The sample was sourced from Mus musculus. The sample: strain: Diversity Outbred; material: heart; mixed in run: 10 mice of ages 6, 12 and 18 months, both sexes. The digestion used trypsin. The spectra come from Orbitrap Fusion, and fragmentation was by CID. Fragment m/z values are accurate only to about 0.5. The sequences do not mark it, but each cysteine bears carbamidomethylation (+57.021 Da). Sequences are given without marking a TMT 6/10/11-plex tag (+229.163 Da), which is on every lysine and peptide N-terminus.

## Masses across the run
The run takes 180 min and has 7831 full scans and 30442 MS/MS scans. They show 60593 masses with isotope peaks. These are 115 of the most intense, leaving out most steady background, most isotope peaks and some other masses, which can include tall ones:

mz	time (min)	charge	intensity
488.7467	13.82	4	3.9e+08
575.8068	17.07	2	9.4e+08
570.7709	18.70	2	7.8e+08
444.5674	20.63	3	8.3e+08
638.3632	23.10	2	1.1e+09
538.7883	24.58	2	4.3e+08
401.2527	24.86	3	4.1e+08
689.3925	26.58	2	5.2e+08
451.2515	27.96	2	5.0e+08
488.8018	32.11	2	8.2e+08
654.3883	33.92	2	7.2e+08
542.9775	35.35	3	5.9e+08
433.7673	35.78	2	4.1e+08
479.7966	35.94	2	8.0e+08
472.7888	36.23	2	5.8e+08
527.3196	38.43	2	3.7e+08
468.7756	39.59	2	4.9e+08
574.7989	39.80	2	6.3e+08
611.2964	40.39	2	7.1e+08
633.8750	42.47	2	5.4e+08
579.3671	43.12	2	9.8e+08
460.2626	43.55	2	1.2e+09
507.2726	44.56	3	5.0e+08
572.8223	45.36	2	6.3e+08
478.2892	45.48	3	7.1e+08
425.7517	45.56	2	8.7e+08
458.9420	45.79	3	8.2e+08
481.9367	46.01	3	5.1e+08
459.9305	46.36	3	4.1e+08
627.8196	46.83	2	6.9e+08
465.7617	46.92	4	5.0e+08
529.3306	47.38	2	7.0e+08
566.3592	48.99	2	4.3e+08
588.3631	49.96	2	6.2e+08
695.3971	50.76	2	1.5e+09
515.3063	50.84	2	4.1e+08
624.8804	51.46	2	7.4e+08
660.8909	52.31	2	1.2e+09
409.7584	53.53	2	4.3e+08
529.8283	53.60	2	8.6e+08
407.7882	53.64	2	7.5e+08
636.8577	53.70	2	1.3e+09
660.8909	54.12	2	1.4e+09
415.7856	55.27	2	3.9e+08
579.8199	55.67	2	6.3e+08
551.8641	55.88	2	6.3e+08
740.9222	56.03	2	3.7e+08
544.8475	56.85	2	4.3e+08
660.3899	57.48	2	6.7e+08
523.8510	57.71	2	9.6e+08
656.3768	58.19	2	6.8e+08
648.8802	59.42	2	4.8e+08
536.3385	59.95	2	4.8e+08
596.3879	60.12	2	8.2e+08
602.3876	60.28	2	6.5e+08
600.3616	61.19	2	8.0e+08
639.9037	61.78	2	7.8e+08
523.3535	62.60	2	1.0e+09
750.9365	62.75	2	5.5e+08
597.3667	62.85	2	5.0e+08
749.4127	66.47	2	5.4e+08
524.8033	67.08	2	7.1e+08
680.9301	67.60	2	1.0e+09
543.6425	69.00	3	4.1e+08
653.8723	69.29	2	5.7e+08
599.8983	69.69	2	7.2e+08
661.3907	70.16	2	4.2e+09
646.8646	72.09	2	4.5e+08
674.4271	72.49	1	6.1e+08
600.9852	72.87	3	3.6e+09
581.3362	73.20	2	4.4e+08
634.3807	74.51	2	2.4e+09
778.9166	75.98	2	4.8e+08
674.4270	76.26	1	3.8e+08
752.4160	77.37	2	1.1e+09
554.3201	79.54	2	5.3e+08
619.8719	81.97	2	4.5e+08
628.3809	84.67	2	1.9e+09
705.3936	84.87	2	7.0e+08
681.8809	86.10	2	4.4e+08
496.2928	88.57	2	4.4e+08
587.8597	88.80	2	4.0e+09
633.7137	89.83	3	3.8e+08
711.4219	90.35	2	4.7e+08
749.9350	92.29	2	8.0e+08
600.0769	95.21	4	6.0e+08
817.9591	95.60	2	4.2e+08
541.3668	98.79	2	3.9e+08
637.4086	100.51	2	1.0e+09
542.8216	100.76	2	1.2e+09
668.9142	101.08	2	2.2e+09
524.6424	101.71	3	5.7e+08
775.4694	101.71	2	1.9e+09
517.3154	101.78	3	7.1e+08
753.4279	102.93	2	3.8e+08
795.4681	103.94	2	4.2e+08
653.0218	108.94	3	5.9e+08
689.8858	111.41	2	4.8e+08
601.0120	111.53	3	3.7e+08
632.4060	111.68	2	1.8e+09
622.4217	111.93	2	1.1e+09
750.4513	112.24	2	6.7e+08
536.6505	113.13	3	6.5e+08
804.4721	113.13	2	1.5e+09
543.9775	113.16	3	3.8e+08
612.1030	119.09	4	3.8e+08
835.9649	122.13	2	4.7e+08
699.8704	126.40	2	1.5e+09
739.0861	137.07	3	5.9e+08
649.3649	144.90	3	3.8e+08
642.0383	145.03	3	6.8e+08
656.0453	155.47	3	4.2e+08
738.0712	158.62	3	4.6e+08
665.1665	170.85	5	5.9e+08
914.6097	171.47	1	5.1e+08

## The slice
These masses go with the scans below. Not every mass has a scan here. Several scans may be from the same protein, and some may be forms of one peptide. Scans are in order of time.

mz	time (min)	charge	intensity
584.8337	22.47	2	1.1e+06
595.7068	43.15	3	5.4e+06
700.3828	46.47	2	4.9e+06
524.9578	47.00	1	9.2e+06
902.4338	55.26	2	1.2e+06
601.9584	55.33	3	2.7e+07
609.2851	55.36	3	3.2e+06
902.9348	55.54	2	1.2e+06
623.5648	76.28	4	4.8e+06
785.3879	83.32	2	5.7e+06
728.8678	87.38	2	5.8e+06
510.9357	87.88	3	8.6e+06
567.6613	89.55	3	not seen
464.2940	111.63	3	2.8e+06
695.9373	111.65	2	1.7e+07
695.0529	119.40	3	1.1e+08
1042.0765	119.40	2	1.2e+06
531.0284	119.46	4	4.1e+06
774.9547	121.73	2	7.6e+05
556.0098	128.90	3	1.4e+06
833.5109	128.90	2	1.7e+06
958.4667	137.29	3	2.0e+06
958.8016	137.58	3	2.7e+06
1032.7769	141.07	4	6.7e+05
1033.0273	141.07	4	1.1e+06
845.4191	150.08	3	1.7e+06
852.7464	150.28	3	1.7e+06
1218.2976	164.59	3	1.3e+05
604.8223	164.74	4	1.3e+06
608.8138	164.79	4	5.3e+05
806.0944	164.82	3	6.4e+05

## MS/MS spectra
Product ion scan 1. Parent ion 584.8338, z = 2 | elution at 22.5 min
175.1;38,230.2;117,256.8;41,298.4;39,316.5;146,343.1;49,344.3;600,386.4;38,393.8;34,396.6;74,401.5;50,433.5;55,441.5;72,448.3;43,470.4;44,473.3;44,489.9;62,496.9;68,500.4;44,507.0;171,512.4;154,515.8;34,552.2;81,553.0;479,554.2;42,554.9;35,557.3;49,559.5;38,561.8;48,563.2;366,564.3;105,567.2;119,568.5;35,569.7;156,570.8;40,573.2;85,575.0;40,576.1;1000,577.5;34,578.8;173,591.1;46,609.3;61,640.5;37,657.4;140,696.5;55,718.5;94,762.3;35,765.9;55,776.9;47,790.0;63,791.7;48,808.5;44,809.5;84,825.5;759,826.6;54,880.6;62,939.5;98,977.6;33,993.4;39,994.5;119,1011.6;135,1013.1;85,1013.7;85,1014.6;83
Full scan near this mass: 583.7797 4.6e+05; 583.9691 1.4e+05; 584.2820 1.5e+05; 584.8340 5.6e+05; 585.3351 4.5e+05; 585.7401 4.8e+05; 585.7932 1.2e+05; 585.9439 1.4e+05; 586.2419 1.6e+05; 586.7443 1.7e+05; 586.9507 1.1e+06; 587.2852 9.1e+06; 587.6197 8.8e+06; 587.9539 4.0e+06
Candidate: NPAPSLANR, probability 0.99
Source protein: Chromodomain Y-like protein (Cdyl, Q9WTK2)
Ions assigned:
m/z 175.1: y1
m/z 343.1: y3-NH3
m/z 344.3: b1
m/z 473.3: y4
m/z 512.4: b3
m/z 576.1: p-H2O²⁺
m/z 609.3: b4
m/z 657.4: y6
m/z 696.5: b5
m/z 808.5: y8-NH3
m/z 809.5: b6
m/z 825.5: y8
m/z 826.6: y8 iso1
m/z 880.6: b7
m/z 977.6: b8-NH3
m/z 994.5: b8

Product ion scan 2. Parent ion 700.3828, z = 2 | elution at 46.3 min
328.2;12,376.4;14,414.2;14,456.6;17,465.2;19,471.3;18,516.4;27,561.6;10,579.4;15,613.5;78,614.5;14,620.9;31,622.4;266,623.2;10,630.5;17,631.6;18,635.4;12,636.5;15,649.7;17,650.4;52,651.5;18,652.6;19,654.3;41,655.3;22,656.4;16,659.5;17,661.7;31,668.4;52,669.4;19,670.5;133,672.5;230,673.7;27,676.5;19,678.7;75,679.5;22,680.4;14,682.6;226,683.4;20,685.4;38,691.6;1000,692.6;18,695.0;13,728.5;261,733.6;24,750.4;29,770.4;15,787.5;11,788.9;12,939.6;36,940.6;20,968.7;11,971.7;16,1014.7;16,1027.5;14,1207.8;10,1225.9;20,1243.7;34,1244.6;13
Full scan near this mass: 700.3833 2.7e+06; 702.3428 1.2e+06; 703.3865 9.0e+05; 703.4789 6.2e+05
Candidate: RLNDFASAVR and a sodium ion in place of a proton (+21.982 Da), position not fixed by the fragments, probability 0.55
Source protein: Cytochrome c oxidase subunit 5A, mitochondrial (Cox5a, P12787), if the peptide is right
Ions assigned:
m/z 613.5: b3
m/z 614.5: b3 iso1
m/z 650.4: y6
m/z 651.5: y6 iso1
m/z 691.6: p-H2O²⁺
m/z 733.6: b4-NH3
m/z 750.4: b4
m/z 1225.9: b9

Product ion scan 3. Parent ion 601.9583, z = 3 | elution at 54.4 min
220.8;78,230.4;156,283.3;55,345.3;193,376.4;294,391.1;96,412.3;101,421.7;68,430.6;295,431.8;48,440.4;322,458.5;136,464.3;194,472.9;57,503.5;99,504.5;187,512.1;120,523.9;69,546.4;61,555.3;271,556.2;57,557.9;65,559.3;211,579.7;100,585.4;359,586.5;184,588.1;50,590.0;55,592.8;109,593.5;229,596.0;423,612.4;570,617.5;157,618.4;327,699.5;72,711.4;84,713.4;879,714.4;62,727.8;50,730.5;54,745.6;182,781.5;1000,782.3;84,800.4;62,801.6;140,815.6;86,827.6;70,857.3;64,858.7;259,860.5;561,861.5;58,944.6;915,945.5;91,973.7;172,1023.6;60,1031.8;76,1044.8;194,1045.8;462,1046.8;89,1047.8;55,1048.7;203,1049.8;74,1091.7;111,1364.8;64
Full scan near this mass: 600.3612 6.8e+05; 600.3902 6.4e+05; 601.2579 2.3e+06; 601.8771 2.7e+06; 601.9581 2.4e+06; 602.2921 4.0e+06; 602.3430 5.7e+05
Candidate: AYPGYYFTGDGAHR, probability 0.99
Source protein: Acetyl-coenzyme A synthetase 2-like, mitochondrial (Acss1, Q99NB1)
Ions assigned:
m/z 220.8: y4²⁺
m/z 421.7: y8-H2O²⁺
m/z 440.4: y4
m/z 464.3: b2
m/z 472.9: b6²⁺
m/z 503.5: y9-H2O²⁺
m/z 546.4: b7²⁺
m/z 555.3: y5
m/z 556.2: y5 iso1
m/z 588.1: b8-H2O²⁺
m/z 596.0: p-H2O³⁺
m/z 612.4: y6
m/z 618.4: b4
m/z 711.4: b11²⁺
m/z 713.4: y7
m/z 714.4: y7 iso1
m/z 781.5: b5
m/z 815.6: b13²⁺
m/z 860.5: y8
m/z 861.5: y8 iso1
m/z 944.6: b6
m/z 945.5: b6 iso1
m/z 1023.6: y9
m/z 1091.7: b7
m/z 1364.8: b10

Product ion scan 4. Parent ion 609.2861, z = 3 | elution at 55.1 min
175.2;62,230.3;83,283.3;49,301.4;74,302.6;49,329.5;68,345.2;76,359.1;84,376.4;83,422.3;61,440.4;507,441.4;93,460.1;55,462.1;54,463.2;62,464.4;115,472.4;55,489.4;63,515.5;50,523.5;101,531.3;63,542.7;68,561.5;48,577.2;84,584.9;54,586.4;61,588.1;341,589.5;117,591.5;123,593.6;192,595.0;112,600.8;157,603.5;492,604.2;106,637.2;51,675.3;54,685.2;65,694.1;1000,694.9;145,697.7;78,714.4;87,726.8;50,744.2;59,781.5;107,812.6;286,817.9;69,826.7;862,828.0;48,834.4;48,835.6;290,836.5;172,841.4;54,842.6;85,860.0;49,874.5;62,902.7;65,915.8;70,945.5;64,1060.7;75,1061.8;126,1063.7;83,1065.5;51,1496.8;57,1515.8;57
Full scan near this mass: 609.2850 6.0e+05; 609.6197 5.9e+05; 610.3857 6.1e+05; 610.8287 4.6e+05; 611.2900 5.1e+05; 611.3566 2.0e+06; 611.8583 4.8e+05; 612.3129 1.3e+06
Compared with scan 3, this peptide measures about 21.98 Da heavier. Recurring here: that scan's b2, b5 and y4. Moved by the same mass, divided by the ion's charge: that scan's b13²⁺ to 826.7, y5 to 577.2.
Candidate: AYPGYYFTGDGAHR plus a sodium ion in place of a proton (+21.982 Da), site not determined, probability 0.90
Source protein: Acetyl-coenzyme A synthetase 2-like, mitochondrial (Acss1, Q99NB1)
Ions assigned:
m/z 175.2: y1
m/z 301.4: b1
m/z 422.3: y4-H2O
m/z 440.4: y4
m/z 441.4: y4 iso1
m/z 464.4: b2
m/z 523.5: y9²⁺
m/z 561.5: b3
m/z 577.2: y5
m/z 588.1: b8-H2O²⁺
m/z 603.5: p-H2O³⁺
m/z 694.1: b10²⁺
m/z 781.5: b5
m/z 826.7: b13²⁺
m/z 1496.8: b12-H2O

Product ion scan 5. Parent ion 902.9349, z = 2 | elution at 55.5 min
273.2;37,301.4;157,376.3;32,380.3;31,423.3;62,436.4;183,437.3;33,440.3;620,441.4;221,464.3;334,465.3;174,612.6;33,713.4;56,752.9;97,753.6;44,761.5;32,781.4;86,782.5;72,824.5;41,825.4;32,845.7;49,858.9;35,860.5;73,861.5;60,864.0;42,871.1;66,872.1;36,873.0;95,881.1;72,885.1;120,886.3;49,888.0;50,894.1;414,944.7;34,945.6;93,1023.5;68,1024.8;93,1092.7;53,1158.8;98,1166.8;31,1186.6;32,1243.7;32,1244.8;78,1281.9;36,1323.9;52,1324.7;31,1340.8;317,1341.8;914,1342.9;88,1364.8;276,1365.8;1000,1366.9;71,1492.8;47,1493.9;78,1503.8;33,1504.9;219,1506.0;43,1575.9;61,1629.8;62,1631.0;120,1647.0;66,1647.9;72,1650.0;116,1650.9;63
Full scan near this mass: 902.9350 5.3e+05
Candidate: AYPGYYFTGDGAHR selected as M+1, probability 0.99
Source protein: Acetyl-coenzyme A synthetase 2-like, mitochondrial (Acss1, Q99NB1)
Ions assigned:
m/z 273.2: a1
m/z 301.4: b1
m/z 423.3: y4-NH3
m/z 436.4: a2
m/z 440.3: y4
m/z 441.4: y4 iso1
m/z 464.3: b2
m/z 612.6: y6
m/z 713.4: y7
m/z 781.4: b5
m/z 860.5: y8
m/z 944.7: b6
m/z 1023.5: y9
m/z 1186.6: y10
m/z 1243.7: y11
m/z 1340.8: y12
m/z 1364.8: b10
m/z 1492.8: b12
m/z 1503.8: y13
m/z 1629.8: b13

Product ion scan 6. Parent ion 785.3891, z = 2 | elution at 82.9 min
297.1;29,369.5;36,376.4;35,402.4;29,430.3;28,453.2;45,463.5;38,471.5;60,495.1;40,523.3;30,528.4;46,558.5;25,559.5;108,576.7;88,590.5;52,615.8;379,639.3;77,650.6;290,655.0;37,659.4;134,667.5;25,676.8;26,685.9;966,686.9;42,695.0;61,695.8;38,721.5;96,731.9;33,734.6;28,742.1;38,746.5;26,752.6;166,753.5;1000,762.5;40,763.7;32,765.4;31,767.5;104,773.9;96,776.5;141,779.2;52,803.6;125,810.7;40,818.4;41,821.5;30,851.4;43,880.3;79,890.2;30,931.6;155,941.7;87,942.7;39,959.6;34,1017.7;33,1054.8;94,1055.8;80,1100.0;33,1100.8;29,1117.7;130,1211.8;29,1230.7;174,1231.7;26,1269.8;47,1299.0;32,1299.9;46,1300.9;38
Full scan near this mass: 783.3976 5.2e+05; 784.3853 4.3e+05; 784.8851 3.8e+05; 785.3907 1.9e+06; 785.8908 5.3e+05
Candidate: ASAMNVQGELSAY, probability 0.99
Source protein: Myomesin-1 (Myom1, Q62234)
Ions assigned:
m/z 453.2: y4
m/z 590.5: b4
m/z 639.3: y6
m/z 767.5: y7
m/z 776.5: p-H2O²⁺
m/z 803.6: b6
m/z 931.6: b7
m/z 1117.7: b9
m/z 1230.7: b10
m/z 1231.7: b10 iso1
m/z 1269.8: y12
m/z 1299.9: b11-H2O

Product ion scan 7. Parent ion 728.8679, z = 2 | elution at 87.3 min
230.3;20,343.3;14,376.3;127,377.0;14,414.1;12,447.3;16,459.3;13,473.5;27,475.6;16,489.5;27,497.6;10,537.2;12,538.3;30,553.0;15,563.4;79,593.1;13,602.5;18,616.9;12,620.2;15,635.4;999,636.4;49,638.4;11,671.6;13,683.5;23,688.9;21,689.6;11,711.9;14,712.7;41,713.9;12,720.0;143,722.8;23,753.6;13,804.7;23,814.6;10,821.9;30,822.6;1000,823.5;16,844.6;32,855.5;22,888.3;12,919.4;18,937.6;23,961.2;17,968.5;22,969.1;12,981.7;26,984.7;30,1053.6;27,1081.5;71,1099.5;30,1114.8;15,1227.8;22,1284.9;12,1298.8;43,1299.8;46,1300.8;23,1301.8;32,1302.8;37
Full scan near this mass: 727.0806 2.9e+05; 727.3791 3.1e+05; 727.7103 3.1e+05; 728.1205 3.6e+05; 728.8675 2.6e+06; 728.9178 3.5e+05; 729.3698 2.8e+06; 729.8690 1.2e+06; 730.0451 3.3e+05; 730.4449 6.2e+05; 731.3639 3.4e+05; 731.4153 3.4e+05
Candidate: QDEYGDSGK, probability 0.95
Source protein: Calcium-activated chloride channel regulator 4A (Clca4a, Q6Q473)
Ions assigned:
m/z 376.3: y1
m/z 473.5: b2
m/z 635.4: y4
m/z 636.4: y4 iso1
m/z 720.0: p-H2O²⁺
m/z 822.6: b5
m/z 823.5: b5 iso1
m/z 855.5: y6
m/z 937.6: b6
m/z 984.7: y7
m/z 1053.6: a8
m/z 1099.5: y8

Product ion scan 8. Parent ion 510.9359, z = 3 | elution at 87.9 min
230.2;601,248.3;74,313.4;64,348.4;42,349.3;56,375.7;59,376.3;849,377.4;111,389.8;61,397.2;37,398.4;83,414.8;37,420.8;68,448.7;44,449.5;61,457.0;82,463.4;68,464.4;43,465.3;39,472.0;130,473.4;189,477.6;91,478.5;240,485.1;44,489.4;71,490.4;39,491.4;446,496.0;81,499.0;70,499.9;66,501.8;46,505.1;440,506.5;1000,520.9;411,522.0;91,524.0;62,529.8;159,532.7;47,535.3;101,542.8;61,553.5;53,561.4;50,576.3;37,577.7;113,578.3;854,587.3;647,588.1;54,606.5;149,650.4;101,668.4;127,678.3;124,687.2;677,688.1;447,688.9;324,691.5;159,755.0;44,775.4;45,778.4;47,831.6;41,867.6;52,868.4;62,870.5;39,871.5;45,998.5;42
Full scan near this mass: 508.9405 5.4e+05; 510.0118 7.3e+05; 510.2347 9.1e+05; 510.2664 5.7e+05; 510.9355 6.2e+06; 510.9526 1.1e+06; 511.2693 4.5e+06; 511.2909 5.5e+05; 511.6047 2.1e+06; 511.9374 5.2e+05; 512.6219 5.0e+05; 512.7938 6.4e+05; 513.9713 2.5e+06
Candidate: unassigned

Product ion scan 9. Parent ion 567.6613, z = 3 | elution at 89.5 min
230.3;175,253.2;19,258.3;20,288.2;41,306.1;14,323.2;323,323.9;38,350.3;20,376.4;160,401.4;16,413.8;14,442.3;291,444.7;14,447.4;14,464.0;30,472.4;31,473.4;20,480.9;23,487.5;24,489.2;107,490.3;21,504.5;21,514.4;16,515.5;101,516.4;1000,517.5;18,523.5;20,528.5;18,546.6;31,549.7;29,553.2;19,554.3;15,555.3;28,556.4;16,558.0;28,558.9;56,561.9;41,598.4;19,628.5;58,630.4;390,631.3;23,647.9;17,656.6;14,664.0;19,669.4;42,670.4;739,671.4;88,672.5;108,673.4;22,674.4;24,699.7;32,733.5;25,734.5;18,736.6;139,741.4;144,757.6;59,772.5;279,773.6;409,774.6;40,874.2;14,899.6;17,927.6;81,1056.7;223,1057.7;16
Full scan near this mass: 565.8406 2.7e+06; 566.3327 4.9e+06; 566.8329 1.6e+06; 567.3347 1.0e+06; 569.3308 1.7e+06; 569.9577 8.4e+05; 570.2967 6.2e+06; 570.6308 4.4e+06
Candidate: PDIDAWELRK, probability 0.99
Source protein: Cytochrome c oxidase subunit 5A, mitochondrial (Cox5a, P12787)
Ions assigned:
m/z 323.2: y3²⁺
m/z 376.4: y1
m/z 442.3: b2
m/z 480.9: y5²⁺
m/z 515.5: y2-NH3
m/z 516.4: y6²⁺
m/z 555.3: b3
m/z 628.5: y3-NH3
m/z 630.4: y8²⁺
m/z 670.4: b4
m/z 671.4: b4 iso1
m/z 741.4: b5
m/z 757.6: y4-NH3
m/z 927.6: b6
m/z 1056.7: b7
m/z 1057.7: b7 iso1

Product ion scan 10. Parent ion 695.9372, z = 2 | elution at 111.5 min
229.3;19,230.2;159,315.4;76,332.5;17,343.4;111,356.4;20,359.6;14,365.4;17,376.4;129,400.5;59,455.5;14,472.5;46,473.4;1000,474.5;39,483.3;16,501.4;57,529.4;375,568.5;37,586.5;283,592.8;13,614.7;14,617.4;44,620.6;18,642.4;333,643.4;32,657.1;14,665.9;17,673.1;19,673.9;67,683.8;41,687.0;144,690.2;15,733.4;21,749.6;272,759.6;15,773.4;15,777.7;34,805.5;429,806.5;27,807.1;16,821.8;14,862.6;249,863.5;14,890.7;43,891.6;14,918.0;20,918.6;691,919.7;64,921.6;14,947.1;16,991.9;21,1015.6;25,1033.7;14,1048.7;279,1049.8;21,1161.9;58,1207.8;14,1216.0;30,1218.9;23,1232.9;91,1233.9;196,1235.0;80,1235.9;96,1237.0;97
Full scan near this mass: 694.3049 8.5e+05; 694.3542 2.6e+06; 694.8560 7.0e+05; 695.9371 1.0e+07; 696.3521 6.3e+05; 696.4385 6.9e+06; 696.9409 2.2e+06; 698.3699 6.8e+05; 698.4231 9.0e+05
Candidate: IGELYLPK, probability 0.99
Source protein: Serine protease inhibitor A3M (Serpina3m, Q03734)
Ions assigned:
m/z 315.4: a1
m/z 343.4: b1
m/z 376.4: y1
m/z 400.5: b2
m/z 473.4: y2
m/z 474.5: y2 iso1
m/z 501.4: a3
m/z 529.4: b3
m/z 568.5: y3-H2O
m/z 586.5: y3
m/z 642.4: b4
m/z 643.4: b4 iso1
m/z 687.0: p-H2O²⁺
m/z 749.6: y4
m/z 777.7: a5
m/z 805.5: b5
m/z 806.5: b5 iso1
m/z 862.6: y5
m/z 863.5: y5 iso1
m/z 890.7: a6
m/z 918.6: b6
m/z 919.7: b6 iso1
m/z 1015.6: b7
m/z 1048.7: y7
m/z 1049.8: y7 iso1

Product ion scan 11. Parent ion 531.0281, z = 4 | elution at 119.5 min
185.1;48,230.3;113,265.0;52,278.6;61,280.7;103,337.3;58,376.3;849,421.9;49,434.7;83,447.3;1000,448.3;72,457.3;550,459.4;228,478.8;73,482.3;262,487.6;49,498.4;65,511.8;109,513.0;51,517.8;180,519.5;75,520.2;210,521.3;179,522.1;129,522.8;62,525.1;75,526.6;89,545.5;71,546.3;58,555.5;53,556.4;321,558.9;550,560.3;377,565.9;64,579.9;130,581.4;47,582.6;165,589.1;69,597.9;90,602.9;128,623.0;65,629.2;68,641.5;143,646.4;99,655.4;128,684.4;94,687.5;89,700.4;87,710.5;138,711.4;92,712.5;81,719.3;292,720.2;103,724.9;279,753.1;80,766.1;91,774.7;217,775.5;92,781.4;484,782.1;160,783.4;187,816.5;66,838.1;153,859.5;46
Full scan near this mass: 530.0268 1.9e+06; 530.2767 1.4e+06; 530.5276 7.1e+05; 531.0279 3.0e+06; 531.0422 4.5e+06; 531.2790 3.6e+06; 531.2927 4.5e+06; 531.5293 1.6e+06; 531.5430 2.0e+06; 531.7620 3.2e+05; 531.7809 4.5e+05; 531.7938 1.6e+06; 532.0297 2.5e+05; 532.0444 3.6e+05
Candidate: IGGVQQDTILAEGLHFR with a calcium ion in place of two protons (+37.947 Da) (unlocalised), probability 0.70; alternatively PMSTHMANQINQYK, probability 0.05
The fragments do not clearly separate these candidates.
Source protein: Prohibitin-2 (Phb2, O35129), if the peptide is right
Ions assigned (best match):
m/z 230.3: y3²⁺
m/z 457.3: b3
m/z 459.4: y3
m/z 556.4: b4
m/z 597.9: y10²⁺
m/z 655.4: y11²⁺
m/z 684.4: b5
m/z 719.3: y12²⁺
m/z 775.5: b13²⁺
m/z 783.4: y13²⁺

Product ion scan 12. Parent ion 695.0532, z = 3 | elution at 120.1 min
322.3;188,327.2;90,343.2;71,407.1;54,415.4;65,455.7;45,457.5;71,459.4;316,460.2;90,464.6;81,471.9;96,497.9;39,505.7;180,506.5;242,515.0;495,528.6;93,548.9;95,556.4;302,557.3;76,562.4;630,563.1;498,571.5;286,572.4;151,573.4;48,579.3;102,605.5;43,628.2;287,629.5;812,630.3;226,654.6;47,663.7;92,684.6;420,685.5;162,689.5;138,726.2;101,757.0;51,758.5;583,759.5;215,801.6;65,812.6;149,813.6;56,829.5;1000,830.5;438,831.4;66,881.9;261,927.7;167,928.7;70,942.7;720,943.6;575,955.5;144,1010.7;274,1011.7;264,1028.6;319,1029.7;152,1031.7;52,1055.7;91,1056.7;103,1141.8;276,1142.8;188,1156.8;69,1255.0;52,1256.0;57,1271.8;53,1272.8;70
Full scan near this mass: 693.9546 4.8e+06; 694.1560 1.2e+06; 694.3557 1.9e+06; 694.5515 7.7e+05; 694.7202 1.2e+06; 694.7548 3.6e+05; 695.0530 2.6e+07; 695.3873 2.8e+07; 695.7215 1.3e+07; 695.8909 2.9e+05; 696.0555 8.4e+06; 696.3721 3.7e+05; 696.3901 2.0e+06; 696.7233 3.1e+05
Candidate: IGGVQQDTILAEGLHFR, probability 0.99
Source protein: Prohibitin-2 (Phb2, O35129)
Ions assigned:
m/z 322.3: y2
m/z 343.2: b1
m/z 415.4: y7²⁺
m/z 457.5: b3
m/z 459.4: y3
m/z 460.2: y3 iso1
m/z 464.6: b7²⁺
m/z 471.9: y8²⁺
m/z 515.0: b8²⁺
m/z 528.6: y9²⁺
m/z 556.4: b4
m/z 557.3: b4 iso1
m/z 562.4: y15³⁺ or b9-H2O²⁺
m/z 571.5: b9²⁺
m/z 572.4: y4
m/z 573.4: y4 iso1
m/z 579.3: y10²⁺
m/z 628.2: b10²⁺
m/z 629.5: y5
m/z 630.3: y5 iso1
m/z 654.6: b11-H2O²⁺
m/z 663.7: b11²⁺
m/z 684.6: b5
m/z 685.5: b5 iso1
m/z 689.5: p-H2O³⁺
m/z 758.5: y6
m/z 759.5: y6 iso1
m/z 812.6: b6
m/z 813.6: b6 iso1
m/z 829.5: y7
m/z 830.5: y7 iso1
m/z 881.9: b15²⁺
m/z 927.7: b7
m/z 928.7: b7 iso1
m/z 942.7: y8
m/z 955.5: b16²⁺
m/z 1010.7: b8-H2O
m/z 1028.6: b8
m/z 1029.7: b8 iso1
m/z 1055.7: y9
m/z 1141.8: b9
m/z 1142.8: b9 iso1
m/z 1156.8: y10
m/z 1271.8: y11

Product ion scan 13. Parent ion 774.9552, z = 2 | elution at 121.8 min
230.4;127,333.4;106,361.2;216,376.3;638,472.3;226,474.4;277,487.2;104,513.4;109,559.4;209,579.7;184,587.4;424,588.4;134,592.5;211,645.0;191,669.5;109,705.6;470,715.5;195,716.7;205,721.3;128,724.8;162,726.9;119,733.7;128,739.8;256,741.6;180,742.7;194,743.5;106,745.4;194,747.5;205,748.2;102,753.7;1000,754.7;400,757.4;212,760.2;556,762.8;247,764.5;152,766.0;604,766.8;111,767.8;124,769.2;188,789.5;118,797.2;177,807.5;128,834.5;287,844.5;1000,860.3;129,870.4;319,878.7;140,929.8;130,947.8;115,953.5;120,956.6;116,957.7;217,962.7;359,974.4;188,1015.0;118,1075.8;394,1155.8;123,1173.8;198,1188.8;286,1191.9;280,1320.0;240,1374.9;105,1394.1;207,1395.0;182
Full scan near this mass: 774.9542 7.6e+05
Candidate: MLLQELSEK, probability 0.99
Source protein: Optineurin (Optn, Q8K3K8)
Ions assigned:
m/z 333.4: a1
m/z 361.2: b1
m/z 376.3: y1
m/z 474.4: b2
m/z 587.4: b3
m/z 588.4: b3 iso1
m/z 592.5: y3
m/z 705.6: y4
m/z 715.5: b4
m/z 766.0: p-H2O²⁺
m/z 834.5: y5
m/z 844.5: b5
m/z 957.7: b6
m/z 962.7: y6
m/z 1075.8: y7
m/z 1155.8: b8-H2O
m/z 1173.8: b8
m/z 1188.8: y8

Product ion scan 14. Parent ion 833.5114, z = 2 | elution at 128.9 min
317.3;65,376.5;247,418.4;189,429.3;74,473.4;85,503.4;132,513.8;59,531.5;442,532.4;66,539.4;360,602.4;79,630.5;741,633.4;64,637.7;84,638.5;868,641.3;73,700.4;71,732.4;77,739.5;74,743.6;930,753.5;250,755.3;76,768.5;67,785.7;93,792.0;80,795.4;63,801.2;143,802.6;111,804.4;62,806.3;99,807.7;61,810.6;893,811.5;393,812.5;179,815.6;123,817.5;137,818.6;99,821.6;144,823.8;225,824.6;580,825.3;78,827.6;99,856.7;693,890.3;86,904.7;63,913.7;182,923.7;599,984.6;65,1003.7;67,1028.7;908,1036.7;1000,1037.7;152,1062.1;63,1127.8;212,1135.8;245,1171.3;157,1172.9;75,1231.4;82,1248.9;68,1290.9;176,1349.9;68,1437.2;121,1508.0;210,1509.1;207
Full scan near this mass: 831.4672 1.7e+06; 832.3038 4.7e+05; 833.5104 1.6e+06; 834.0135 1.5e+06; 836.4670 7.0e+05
Candidate: STLVLIGDVYK, probability 0.99
Source protein: Myomesin-1 (Myom1, Q62234)
Ions assigned:
m/z 317.3: b1
m/z 376.5: y1
m/z 418.4: b2
m/z 503.4: a3
m/z 531.5: b3
m/z 532.4: b3 iso1
m/z 539.4: y2
m/z 602.4: a4
m/z 630.5: b4
m/z 638.5: y3
m/z 743.6: b5
m/z 753.5: y4
m/z 810.6: y5
m/z 811.5: y5 iso1
m/z 824.6: p-H2O²⁺
m/z 856.7: b6
m/z 913.7: b7
m/z 923.7: y6
m/z 1028.7: b8
m/z 1036.7: y7
m/z 1037.7: y7 iso1
m/z 1127.8: b9
m/z 1135.8: y8
m/z 1248.9: y9
m/z 1290.9: b10
m/z 1349.9: y10

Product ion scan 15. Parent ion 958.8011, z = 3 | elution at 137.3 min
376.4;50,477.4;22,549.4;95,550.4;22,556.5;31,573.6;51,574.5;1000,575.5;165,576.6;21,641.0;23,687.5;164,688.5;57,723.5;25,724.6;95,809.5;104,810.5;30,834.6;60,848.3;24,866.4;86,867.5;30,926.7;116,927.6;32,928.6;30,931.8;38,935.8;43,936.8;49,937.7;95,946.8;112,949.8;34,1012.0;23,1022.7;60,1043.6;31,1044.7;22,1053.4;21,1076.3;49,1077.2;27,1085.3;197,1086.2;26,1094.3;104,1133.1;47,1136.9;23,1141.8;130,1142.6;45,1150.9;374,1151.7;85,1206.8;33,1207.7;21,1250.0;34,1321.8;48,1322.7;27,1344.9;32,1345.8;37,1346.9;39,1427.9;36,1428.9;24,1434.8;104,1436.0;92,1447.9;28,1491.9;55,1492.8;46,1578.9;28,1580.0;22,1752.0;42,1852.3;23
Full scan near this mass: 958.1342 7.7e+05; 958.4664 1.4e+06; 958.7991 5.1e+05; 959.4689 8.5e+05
Candidate: N[+0.9840]GFPYFSYDLGSGDTSTM[+15.9949]IPTK selected as M+1, probability 0.75
Source protein: Laminin subunit alpha-2 (Lama2, Q60675), if the peptide is right
Ions assigned:
m/z 376.4: y1
m/z 477.4: y2
m/z 549.4: b3
m/z 550.4: b3 iso1
m/z 556.5: y3-H2O
m/z 574.5: y3
m/z 575.5: y3 iso1
m/z 687.5: y4
m/z 688.5: y4 iso1
m/z 809.5: b5
m/z 810.5: b5 iso1
m/z 926.7: b15²⁺
m/z 1022.7: y7
m/z 1043.6: b7
m/z 1044.7: b7 iso1
m/z 1085.3: b18-H2O²⁺
m/z 1094.3: b18²⁺
m/z 1141.8: b19-H2O²⁺
m/z 1150.9: b19²⁺
m/z 1206.8: b8
m/z 1207.7: b8 iso1
m/z 1321.8: b9
m/z 1322.7: b9 iso1
m/z 1434.8: b10
m/z 1436.0: b10 iso1
m/z 1491.9: b11
m/z 1492.8: b11 iso1
m/z 1578.9: b12
m/z 1580.0: b12 iso1

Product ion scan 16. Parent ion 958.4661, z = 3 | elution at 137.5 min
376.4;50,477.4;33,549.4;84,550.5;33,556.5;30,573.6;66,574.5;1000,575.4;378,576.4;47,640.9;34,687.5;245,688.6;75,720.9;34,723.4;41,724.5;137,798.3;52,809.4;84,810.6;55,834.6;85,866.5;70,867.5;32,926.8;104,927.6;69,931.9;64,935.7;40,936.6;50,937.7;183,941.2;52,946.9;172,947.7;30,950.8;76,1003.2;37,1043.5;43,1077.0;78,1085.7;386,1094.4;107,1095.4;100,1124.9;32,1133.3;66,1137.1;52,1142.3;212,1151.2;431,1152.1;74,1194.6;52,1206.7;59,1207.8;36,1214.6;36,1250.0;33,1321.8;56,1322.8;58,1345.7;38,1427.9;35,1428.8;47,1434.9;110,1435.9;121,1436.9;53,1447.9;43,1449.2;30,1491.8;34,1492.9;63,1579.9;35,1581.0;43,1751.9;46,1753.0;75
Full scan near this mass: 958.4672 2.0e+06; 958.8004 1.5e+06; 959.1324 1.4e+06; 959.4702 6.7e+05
Candidate: N[+0.9840]GFPYFSYDLGSGDTSTM[+15.9949]IPTK, probability 0.95
Source protein: Laminin subunit alpha-2 (Lama2, Q60675)
Ions assigned:
m/z 376.4: y1
m/z 477.4: y2
m/z 549.4: b3
m/z 550.5: b3 iso1
m/z 556.5: y3-H2O
m/z 574.5: y3
m/z 575.4: y3 iso1
m/z 687.5: y4
m/z 688.6: y4 iso1
m/z 809.4: b5
m/z 810.6: b5 iso1
m/z 834.6: y5
m/z 926.8: b15²⁺
m/z 935.7: y6
m/z 1043.5: b7
m/z 1094.4: b18²⁺
m/z 1206.7: b8
m/z 1207.8: b8 iso1
m/z 1321.8: b9
m/z 1322.8: b9 iso1
m/z 1434.9: b10
m/z 1435.9: b10 iso1
m/z 1491.8: b11

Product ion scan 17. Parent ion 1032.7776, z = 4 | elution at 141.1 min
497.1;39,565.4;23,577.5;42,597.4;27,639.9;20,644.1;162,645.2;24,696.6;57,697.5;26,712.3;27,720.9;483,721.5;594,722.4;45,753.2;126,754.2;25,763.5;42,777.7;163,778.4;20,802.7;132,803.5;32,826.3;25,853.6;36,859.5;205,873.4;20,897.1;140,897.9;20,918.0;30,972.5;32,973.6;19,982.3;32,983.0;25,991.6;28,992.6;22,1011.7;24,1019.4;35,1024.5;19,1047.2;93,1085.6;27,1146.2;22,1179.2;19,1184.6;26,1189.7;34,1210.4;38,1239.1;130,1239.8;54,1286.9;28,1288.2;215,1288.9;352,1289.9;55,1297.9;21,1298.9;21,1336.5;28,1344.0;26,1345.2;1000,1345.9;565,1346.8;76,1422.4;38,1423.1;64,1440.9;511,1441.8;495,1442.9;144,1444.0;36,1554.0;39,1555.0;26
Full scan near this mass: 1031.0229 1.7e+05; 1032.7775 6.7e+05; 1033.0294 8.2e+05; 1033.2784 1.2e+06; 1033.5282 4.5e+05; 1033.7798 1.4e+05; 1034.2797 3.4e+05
Candidate: SHPSAPWTGQIIVTEEEPTEGVIPGPPTDLSVTEATR, probability 0.90
Source protein: Myomesin-1 (Myom1, Q62234)
Ions assigned:
m/z 577.5: y5
m/z 644.1: y12²⁺
m/z 696.6: b11²⁺
m/z 720.9: y14²⁺
m/z 753.2: b12²⁺
m/z 763.5: y7
m/z 777.7: y15²⁺
m/z 802.7: b13²⁺
m/z 859.5: y8-NH3
m/z 982.3: b16²⁺
m/z 991.6: y9
m/z 1019.4: y20²⁺
m/z 1189.7: y11
m/z 1210.4: b20²⁺
m/z 1239.1: b21²⁺
m/z 1286.9: y12
m/z 1288.2: b22²⁺
m/z 1440.9: y14
m/z 1441.8: y14 iso1
m/z 1554.0: y15
m/z 1555.0: y15 iso1

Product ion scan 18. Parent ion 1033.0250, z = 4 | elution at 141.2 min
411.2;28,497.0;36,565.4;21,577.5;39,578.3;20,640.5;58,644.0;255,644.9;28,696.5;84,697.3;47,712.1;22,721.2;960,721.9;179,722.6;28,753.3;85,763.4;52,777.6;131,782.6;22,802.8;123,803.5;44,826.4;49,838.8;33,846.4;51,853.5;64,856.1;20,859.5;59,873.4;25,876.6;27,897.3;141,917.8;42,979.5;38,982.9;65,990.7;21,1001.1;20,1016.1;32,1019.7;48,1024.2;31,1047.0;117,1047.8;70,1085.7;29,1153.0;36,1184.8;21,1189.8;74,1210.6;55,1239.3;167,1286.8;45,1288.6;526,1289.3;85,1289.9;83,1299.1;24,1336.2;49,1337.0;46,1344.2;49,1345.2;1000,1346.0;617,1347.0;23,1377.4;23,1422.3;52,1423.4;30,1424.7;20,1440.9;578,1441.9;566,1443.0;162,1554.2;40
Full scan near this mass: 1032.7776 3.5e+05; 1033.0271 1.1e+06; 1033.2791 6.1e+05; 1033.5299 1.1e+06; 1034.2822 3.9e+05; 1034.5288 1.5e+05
Against scan 17, the neutral mass is about 0.99 Da heavier. Shared peaks include scan 17's b22²⁺, y5, y7, y12, y12²⁺, y14, y14²⁺ and y15²⁺.
Candidate: SHPSAPWTGQ[+0.9840]IIVTEEEPTEGVIPGPPTDLSVTEATR, probability 0.80
Source protein: Myomesin-1 (Myom1, Q62234), if the peptide is right
Ions assigned:
m/z 577.5: y5
m/z 578.3: y5 iso1
m/z 640.5: b10²⁺
m/z 644.0: y12²⁺
m/z 721.2: y14²⁺
m/z 753.3: b12²⁺
m/z 763.4: y7
m/z 777.6: y15²⁺
m/z 802.8: b13²⁺
m/z 853.5: b14²⁺
m/z 859.5: y8-NH3
m/z 876.6: y8
m/z 1047.0: b17²⁺
m/z 1210.6: b20²⁺
m/z 1239.3: b21²⁺
m/z 1286.8: y12
m/z 1288.6: b22²⁺
m/z 1345.2: b23²⁺
m/z 1422.3: b25²⁺
m/z 1440.9: y14
m/z 1441.9: y14 iso1

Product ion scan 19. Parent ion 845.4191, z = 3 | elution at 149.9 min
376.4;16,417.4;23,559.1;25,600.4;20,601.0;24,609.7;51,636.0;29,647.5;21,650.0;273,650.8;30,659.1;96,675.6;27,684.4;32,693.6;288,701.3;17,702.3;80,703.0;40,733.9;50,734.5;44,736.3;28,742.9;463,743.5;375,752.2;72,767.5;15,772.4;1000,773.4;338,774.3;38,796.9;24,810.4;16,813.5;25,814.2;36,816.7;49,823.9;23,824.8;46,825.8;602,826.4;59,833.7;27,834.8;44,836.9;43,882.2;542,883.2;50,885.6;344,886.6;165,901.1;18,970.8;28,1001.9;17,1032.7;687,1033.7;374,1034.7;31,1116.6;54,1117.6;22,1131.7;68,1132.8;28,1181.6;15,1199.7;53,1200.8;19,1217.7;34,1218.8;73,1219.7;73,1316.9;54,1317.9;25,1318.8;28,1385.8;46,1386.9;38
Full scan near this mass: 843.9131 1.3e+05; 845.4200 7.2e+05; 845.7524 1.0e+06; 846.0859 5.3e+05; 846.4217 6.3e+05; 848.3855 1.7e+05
Candidate: YGSETSDFTVSVFIPEEELR, probability 0.99
Source protein: Myomesin-1 (Myom1, Q62234)
Ions assigned:
m/z 417.4: y3
m/z 650.0: b10-H2O²⁺
m/z 659.1: b10²⁺
m/z 693.6: b11-H2O²⁺
m/z 702.3: b11²⁺
m/z 742.9: b12-H2O²⁺
m/z 752.2: b12²⁺
m/z 767.5: b5
m/z 772.4: y6
m/z 773.4: y6 iso1
m/z 825.8: b13²⁺
m/z 882.2: b14²⁺
m/z 885.6: y7
m/z 886.6: y7 iso1
m/z 1032.7: y8
m/z 1033.7: y8 iso1
m/z 1116.6: b8
m/z 1117.6: b8 iso1
m/z 1131.7: y9
m/z 1132.8: y9 iso1
m/z 1199.7: b9-H2O
m/z 1200.8: b9-H2O iso1
m/z 1217.7: b9
m/z 1218.8: y10

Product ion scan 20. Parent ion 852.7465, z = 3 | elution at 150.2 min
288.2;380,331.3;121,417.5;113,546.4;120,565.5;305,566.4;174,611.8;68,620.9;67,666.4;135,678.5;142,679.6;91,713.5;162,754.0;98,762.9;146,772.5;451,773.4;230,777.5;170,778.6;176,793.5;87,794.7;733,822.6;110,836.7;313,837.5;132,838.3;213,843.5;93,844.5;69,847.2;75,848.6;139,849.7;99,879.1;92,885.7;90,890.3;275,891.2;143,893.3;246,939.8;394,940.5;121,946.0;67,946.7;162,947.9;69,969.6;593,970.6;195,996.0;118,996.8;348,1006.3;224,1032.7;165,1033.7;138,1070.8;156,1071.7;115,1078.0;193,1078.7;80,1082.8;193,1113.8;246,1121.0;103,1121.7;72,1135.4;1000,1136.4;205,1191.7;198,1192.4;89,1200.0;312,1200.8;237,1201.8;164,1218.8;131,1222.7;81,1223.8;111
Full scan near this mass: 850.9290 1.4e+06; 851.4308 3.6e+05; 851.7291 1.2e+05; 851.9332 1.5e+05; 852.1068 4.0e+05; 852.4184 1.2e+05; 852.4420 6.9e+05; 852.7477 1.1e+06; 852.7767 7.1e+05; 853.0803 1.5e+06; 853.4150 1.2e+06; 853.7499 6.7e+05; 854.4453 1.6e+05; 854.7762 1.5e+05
Candidate: no peptide assigned

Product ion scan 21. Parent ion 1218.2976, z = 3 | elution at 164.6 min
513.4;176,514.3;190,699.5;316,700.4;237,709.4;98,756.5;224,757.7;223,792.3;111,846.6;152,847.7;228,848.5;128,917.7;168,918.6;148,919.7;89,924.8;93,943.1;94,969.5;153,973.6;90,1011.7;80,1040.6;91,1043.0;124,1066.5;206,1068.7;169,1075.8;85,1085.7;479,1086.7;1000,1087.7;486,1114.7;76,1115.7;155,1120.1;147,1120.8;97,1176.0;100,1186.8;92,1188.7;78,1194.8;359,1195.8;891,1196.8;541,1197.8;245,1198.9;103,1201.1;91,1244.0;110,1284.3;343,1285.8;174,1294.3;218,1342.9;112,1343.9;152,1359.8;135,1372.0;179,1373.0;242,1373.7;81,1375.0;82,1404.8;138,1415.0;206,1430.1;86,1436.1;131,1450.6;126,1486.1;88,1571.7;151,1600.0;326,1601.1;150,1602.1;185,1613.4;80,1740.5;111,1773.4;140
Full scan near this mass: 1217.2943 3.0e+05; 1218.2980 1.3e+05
Candidate: LPGCVPAAAQPGSYPALSAQAAQEPAAFWGPLAR selected as M+3, probability 0.90
Source protein: Acetyl-coenzyme A synthetase 2-like, mitochondrial (Acss1, Q99NB1)
Ions assigned:
m/z 513.4: y5
m/z 699.5: y6
m/z 756.5: b5
m/z 846.6: y7
m/z 917.7: y8
m/z 924.8: b7
m/z 1085.7: y10
m/z 1194.8: b10
m/z 1342.9: y12

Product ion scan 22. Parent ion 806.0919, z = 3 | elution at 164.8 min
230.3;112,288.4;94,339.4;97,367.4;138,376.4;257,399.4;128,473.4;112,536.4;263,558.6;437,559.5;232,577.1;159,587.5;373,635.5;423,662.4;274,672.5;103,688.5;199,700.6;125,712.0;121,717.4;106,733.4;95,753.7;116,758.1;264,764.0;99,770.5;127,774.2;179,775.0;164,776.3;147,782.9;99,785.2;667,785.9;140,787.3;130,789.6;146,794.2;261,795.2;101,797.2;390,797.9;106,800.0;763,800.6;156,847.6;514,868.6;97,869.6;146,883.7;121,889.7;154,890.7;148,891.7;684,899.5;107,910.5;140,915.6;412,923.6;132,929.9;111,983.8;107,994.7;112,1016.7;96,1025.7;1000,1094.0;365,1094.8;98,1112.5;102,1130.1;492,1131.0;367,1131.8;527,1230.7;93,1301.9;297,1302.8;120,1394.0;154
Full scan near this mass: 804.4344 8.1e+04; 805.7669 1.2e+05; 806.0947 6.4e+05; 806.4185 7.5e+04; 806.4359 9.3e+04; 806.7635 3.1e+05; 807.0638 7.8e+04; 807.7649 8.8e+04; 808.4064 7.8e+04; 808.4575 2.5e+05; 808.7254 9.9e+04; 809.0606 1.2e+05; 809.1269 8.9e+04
Candidate: HGYPLILYDVFPDVCK with a sodium ion in place of a proton (+21.982 Da) (unlocalised), probability 0.90
Source protein: 3-hydroxyisobutyrate dehydrogenase, mitochondrial (Hibadh, Q99L13)
Ions assigned:
m/z 339.4: a1
m/z 367.4: b1
m/z 376.4: y1
m/z 399.4: b5²⁺
m/z 536.4: y2
m/z 587.5: b3
m/z 635.5: y3
m/z 662.4: b9²⁺
m/z 688.5: y9-H2O²⁺
m/z 712.0: b10²⁺
m/z 785.2: b11²⁺
m/z 847.6: y5
m/z 891.7: b13²⁺
m/z 910.5: b6
m/z 915.6: y13²⁺
m/z 994.7: y6
m/z 1016.7: y15-H2O²⁺
m/z 1025.7: y15²⁺
m/z 1230.7: y8

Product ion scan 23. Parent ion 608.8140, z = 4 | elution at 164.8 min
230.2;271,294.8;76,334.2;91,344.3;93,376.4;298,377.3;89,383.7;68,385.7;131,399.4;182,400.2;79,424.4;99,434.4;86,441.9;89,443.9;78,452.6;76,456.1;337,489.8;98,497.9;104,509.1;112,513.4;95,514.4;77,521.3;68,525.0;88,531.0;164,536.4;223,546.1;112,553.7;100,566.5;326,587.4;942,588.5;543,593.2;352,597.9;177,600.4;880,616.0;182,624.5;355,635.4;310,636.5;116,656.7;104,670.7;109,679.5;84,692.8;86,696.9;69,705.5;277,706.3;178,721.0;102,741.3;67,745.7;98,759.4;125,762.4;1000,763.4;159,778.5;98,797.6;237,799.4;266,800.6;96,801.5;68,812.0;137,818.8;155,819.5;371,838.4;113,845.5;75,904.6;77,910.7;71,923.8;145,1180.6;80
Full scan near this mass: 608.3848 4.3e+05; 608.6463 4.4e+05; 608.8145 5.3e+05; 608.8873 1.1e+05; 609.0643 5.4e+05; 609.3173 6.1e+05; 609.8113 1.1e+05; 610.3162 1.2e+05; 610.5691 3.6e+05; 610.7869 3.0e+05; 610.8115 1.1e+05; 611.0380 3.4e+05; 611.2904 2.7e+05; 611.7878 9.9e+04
Against scan 22, the neutral mass is about 15.97 Da heavier. Shared peaks include scan 22's b3, b5²⁺, b6, y1, y2 and y3. Shifted by that mass, divided by the ion's charge: that scan's b9²⁺ to 670.7, y13²⁺ to 923.8.
Candidate: HGYPLILYDVFPDVCK + a calcium ion in place of two protons (+37.947 Da) (site open), probability 0.90
Source protein: 3-hydroxyisobutyrate dehydrogenase, mitochondrial (Hibadh, Q99L13)
Ions assigned:
m/z 376.4: y1
m/z 377.3: y1 iso1
m/z 399.4: b5²⁺
m/z 424.4: b2 or y5²⁺
m/z 456.1: b6²⁺
m/z 497.9: y6²⁺
m/z 536.4: y2
m/z 587.4: b3
m/z 635.4: y3
m/z 636.5: y3 iso1
m/z 670.7: b9²⁺
m/z 705.5: y9²⁺
m/z 797.6: b5
m/z 818.8: y11²⁺
m/z 910.7: b6
m/z 923.8: y13²⁺

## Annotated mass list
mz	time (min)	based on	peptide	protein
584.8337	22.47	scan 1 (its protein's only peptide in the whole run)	NPAPSLANR	Cdyl (rests on one peptide)
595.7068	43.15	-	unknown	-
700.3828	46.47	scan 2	RLNDFASAVR plus a sodium ion in place of a proton (+21.982 Da), site not determined (uncertain)	Cox5a, if the peptide is right
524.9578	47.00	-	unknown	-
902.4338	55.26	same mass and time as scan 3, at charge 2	AYPGYYFTGDGAHR	Acss1
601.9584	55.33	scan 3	AYPGYYFTGDGAHR	Acss1
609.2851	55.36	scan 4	AYPGYYFTGDGAHR plus a sodium ion in place of a proton (+21.982 Da), site not determined	Acss1
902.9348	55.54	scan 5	AYPGYYFTGDGAHR selected as M+1	Acss1
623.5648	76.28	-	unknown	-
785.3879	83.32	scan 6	ASAMNVQGELSAY	Myom1
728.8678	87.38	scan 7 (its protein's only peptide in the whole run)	QDEYGDSGK	Clca4a (rests on one peptide)
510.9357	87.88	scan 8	unknown	-
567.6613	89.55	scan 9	PDIDAWELRK	Cox5a
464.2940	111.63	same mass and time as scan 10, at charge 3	IGELYLPK	Serpina3m
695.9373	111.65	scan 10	IGELYLPK	Serpina3m
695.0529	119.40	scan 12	IGGVQQDTILAEGLHFR	Phb2
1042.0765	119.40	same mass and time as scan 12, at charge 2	IGGVQQDTILAEGLHFR	Phb2
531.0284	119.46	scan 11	IGGVQQDTILAEGLHFR plus a calcium ion in place of two protons (+37.947 Da), site not determined (uncertain)	Phb2, if the peptide is right
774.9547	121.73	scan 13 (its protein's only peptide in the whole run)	MLLQELSEK	Optn (rests on one peptide)
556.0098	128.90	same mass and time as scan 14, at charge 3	STLVLIGDVYK	Myom1
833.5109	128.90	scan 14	STLVLIGDVYK	Myom1
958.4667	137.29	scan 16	N[+0.9840]GFPYFSYDLGSGDTSTM[+15.9949]IPTK	Lama2
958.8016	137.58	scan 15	N[+0.9840]GFPYFSYDLGSGDTSTM[+15.9949]IPTK selected as M+1 (uncertain)	Lama2, if the peptide is right
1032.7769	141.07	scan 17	SHPSAPWTGQIIVTEEEPTEGVIPGPPTDLSVTEATR	Myom1
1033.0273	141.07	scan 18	SHPSAPWTGQ[+0.9840]IIVTEEEPTEGVIPGPPTDLSVTEATR (uncertain)	Myom1, if the peptide is right
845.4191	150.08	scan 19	YGSETSDFTVSVFIPEEELR	Myom1
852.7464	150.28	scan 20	unknown	-
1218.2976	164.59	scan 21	LPGCVPAAAQPGSYPALSAQAAQEPAAFWGPLAR selected as M+3	Acss1
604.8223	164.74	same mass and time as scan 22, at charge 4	HGYPLILYDVFPDVCK, carrying a sodium ion in place of a proton (+21.982 Da) at an undetermined site	Hibadh
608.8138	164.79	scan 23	HGYPLILYDVFPDVCK plus a calcium ion in place of two protons (+37.947 Da), site not determined	Hibadh
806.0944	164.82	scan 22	HGYPLILYDVFPDVCK, carrying a sodium ion in place of a proton (+21.982 Da) at an undetermined site	Hibadh

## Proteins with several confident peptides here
- Scans 3, 4, 5 and 21: 2 peptides of Acetyl-coenzyme A synthetase 2-like, mitochondrial (Acss1, Q99NB1). These scans cover residues 38-71 and 517-530 of its 682 residues.
- Scans 6, 14, 17 and 19: 4 peptides of Myomesin-1 (Myom1, Q62234). These scans cover residues 333-345, 595-631, 1311-1321 and 1634-1653 of its 1667 residues. Scan 18 may belong here too.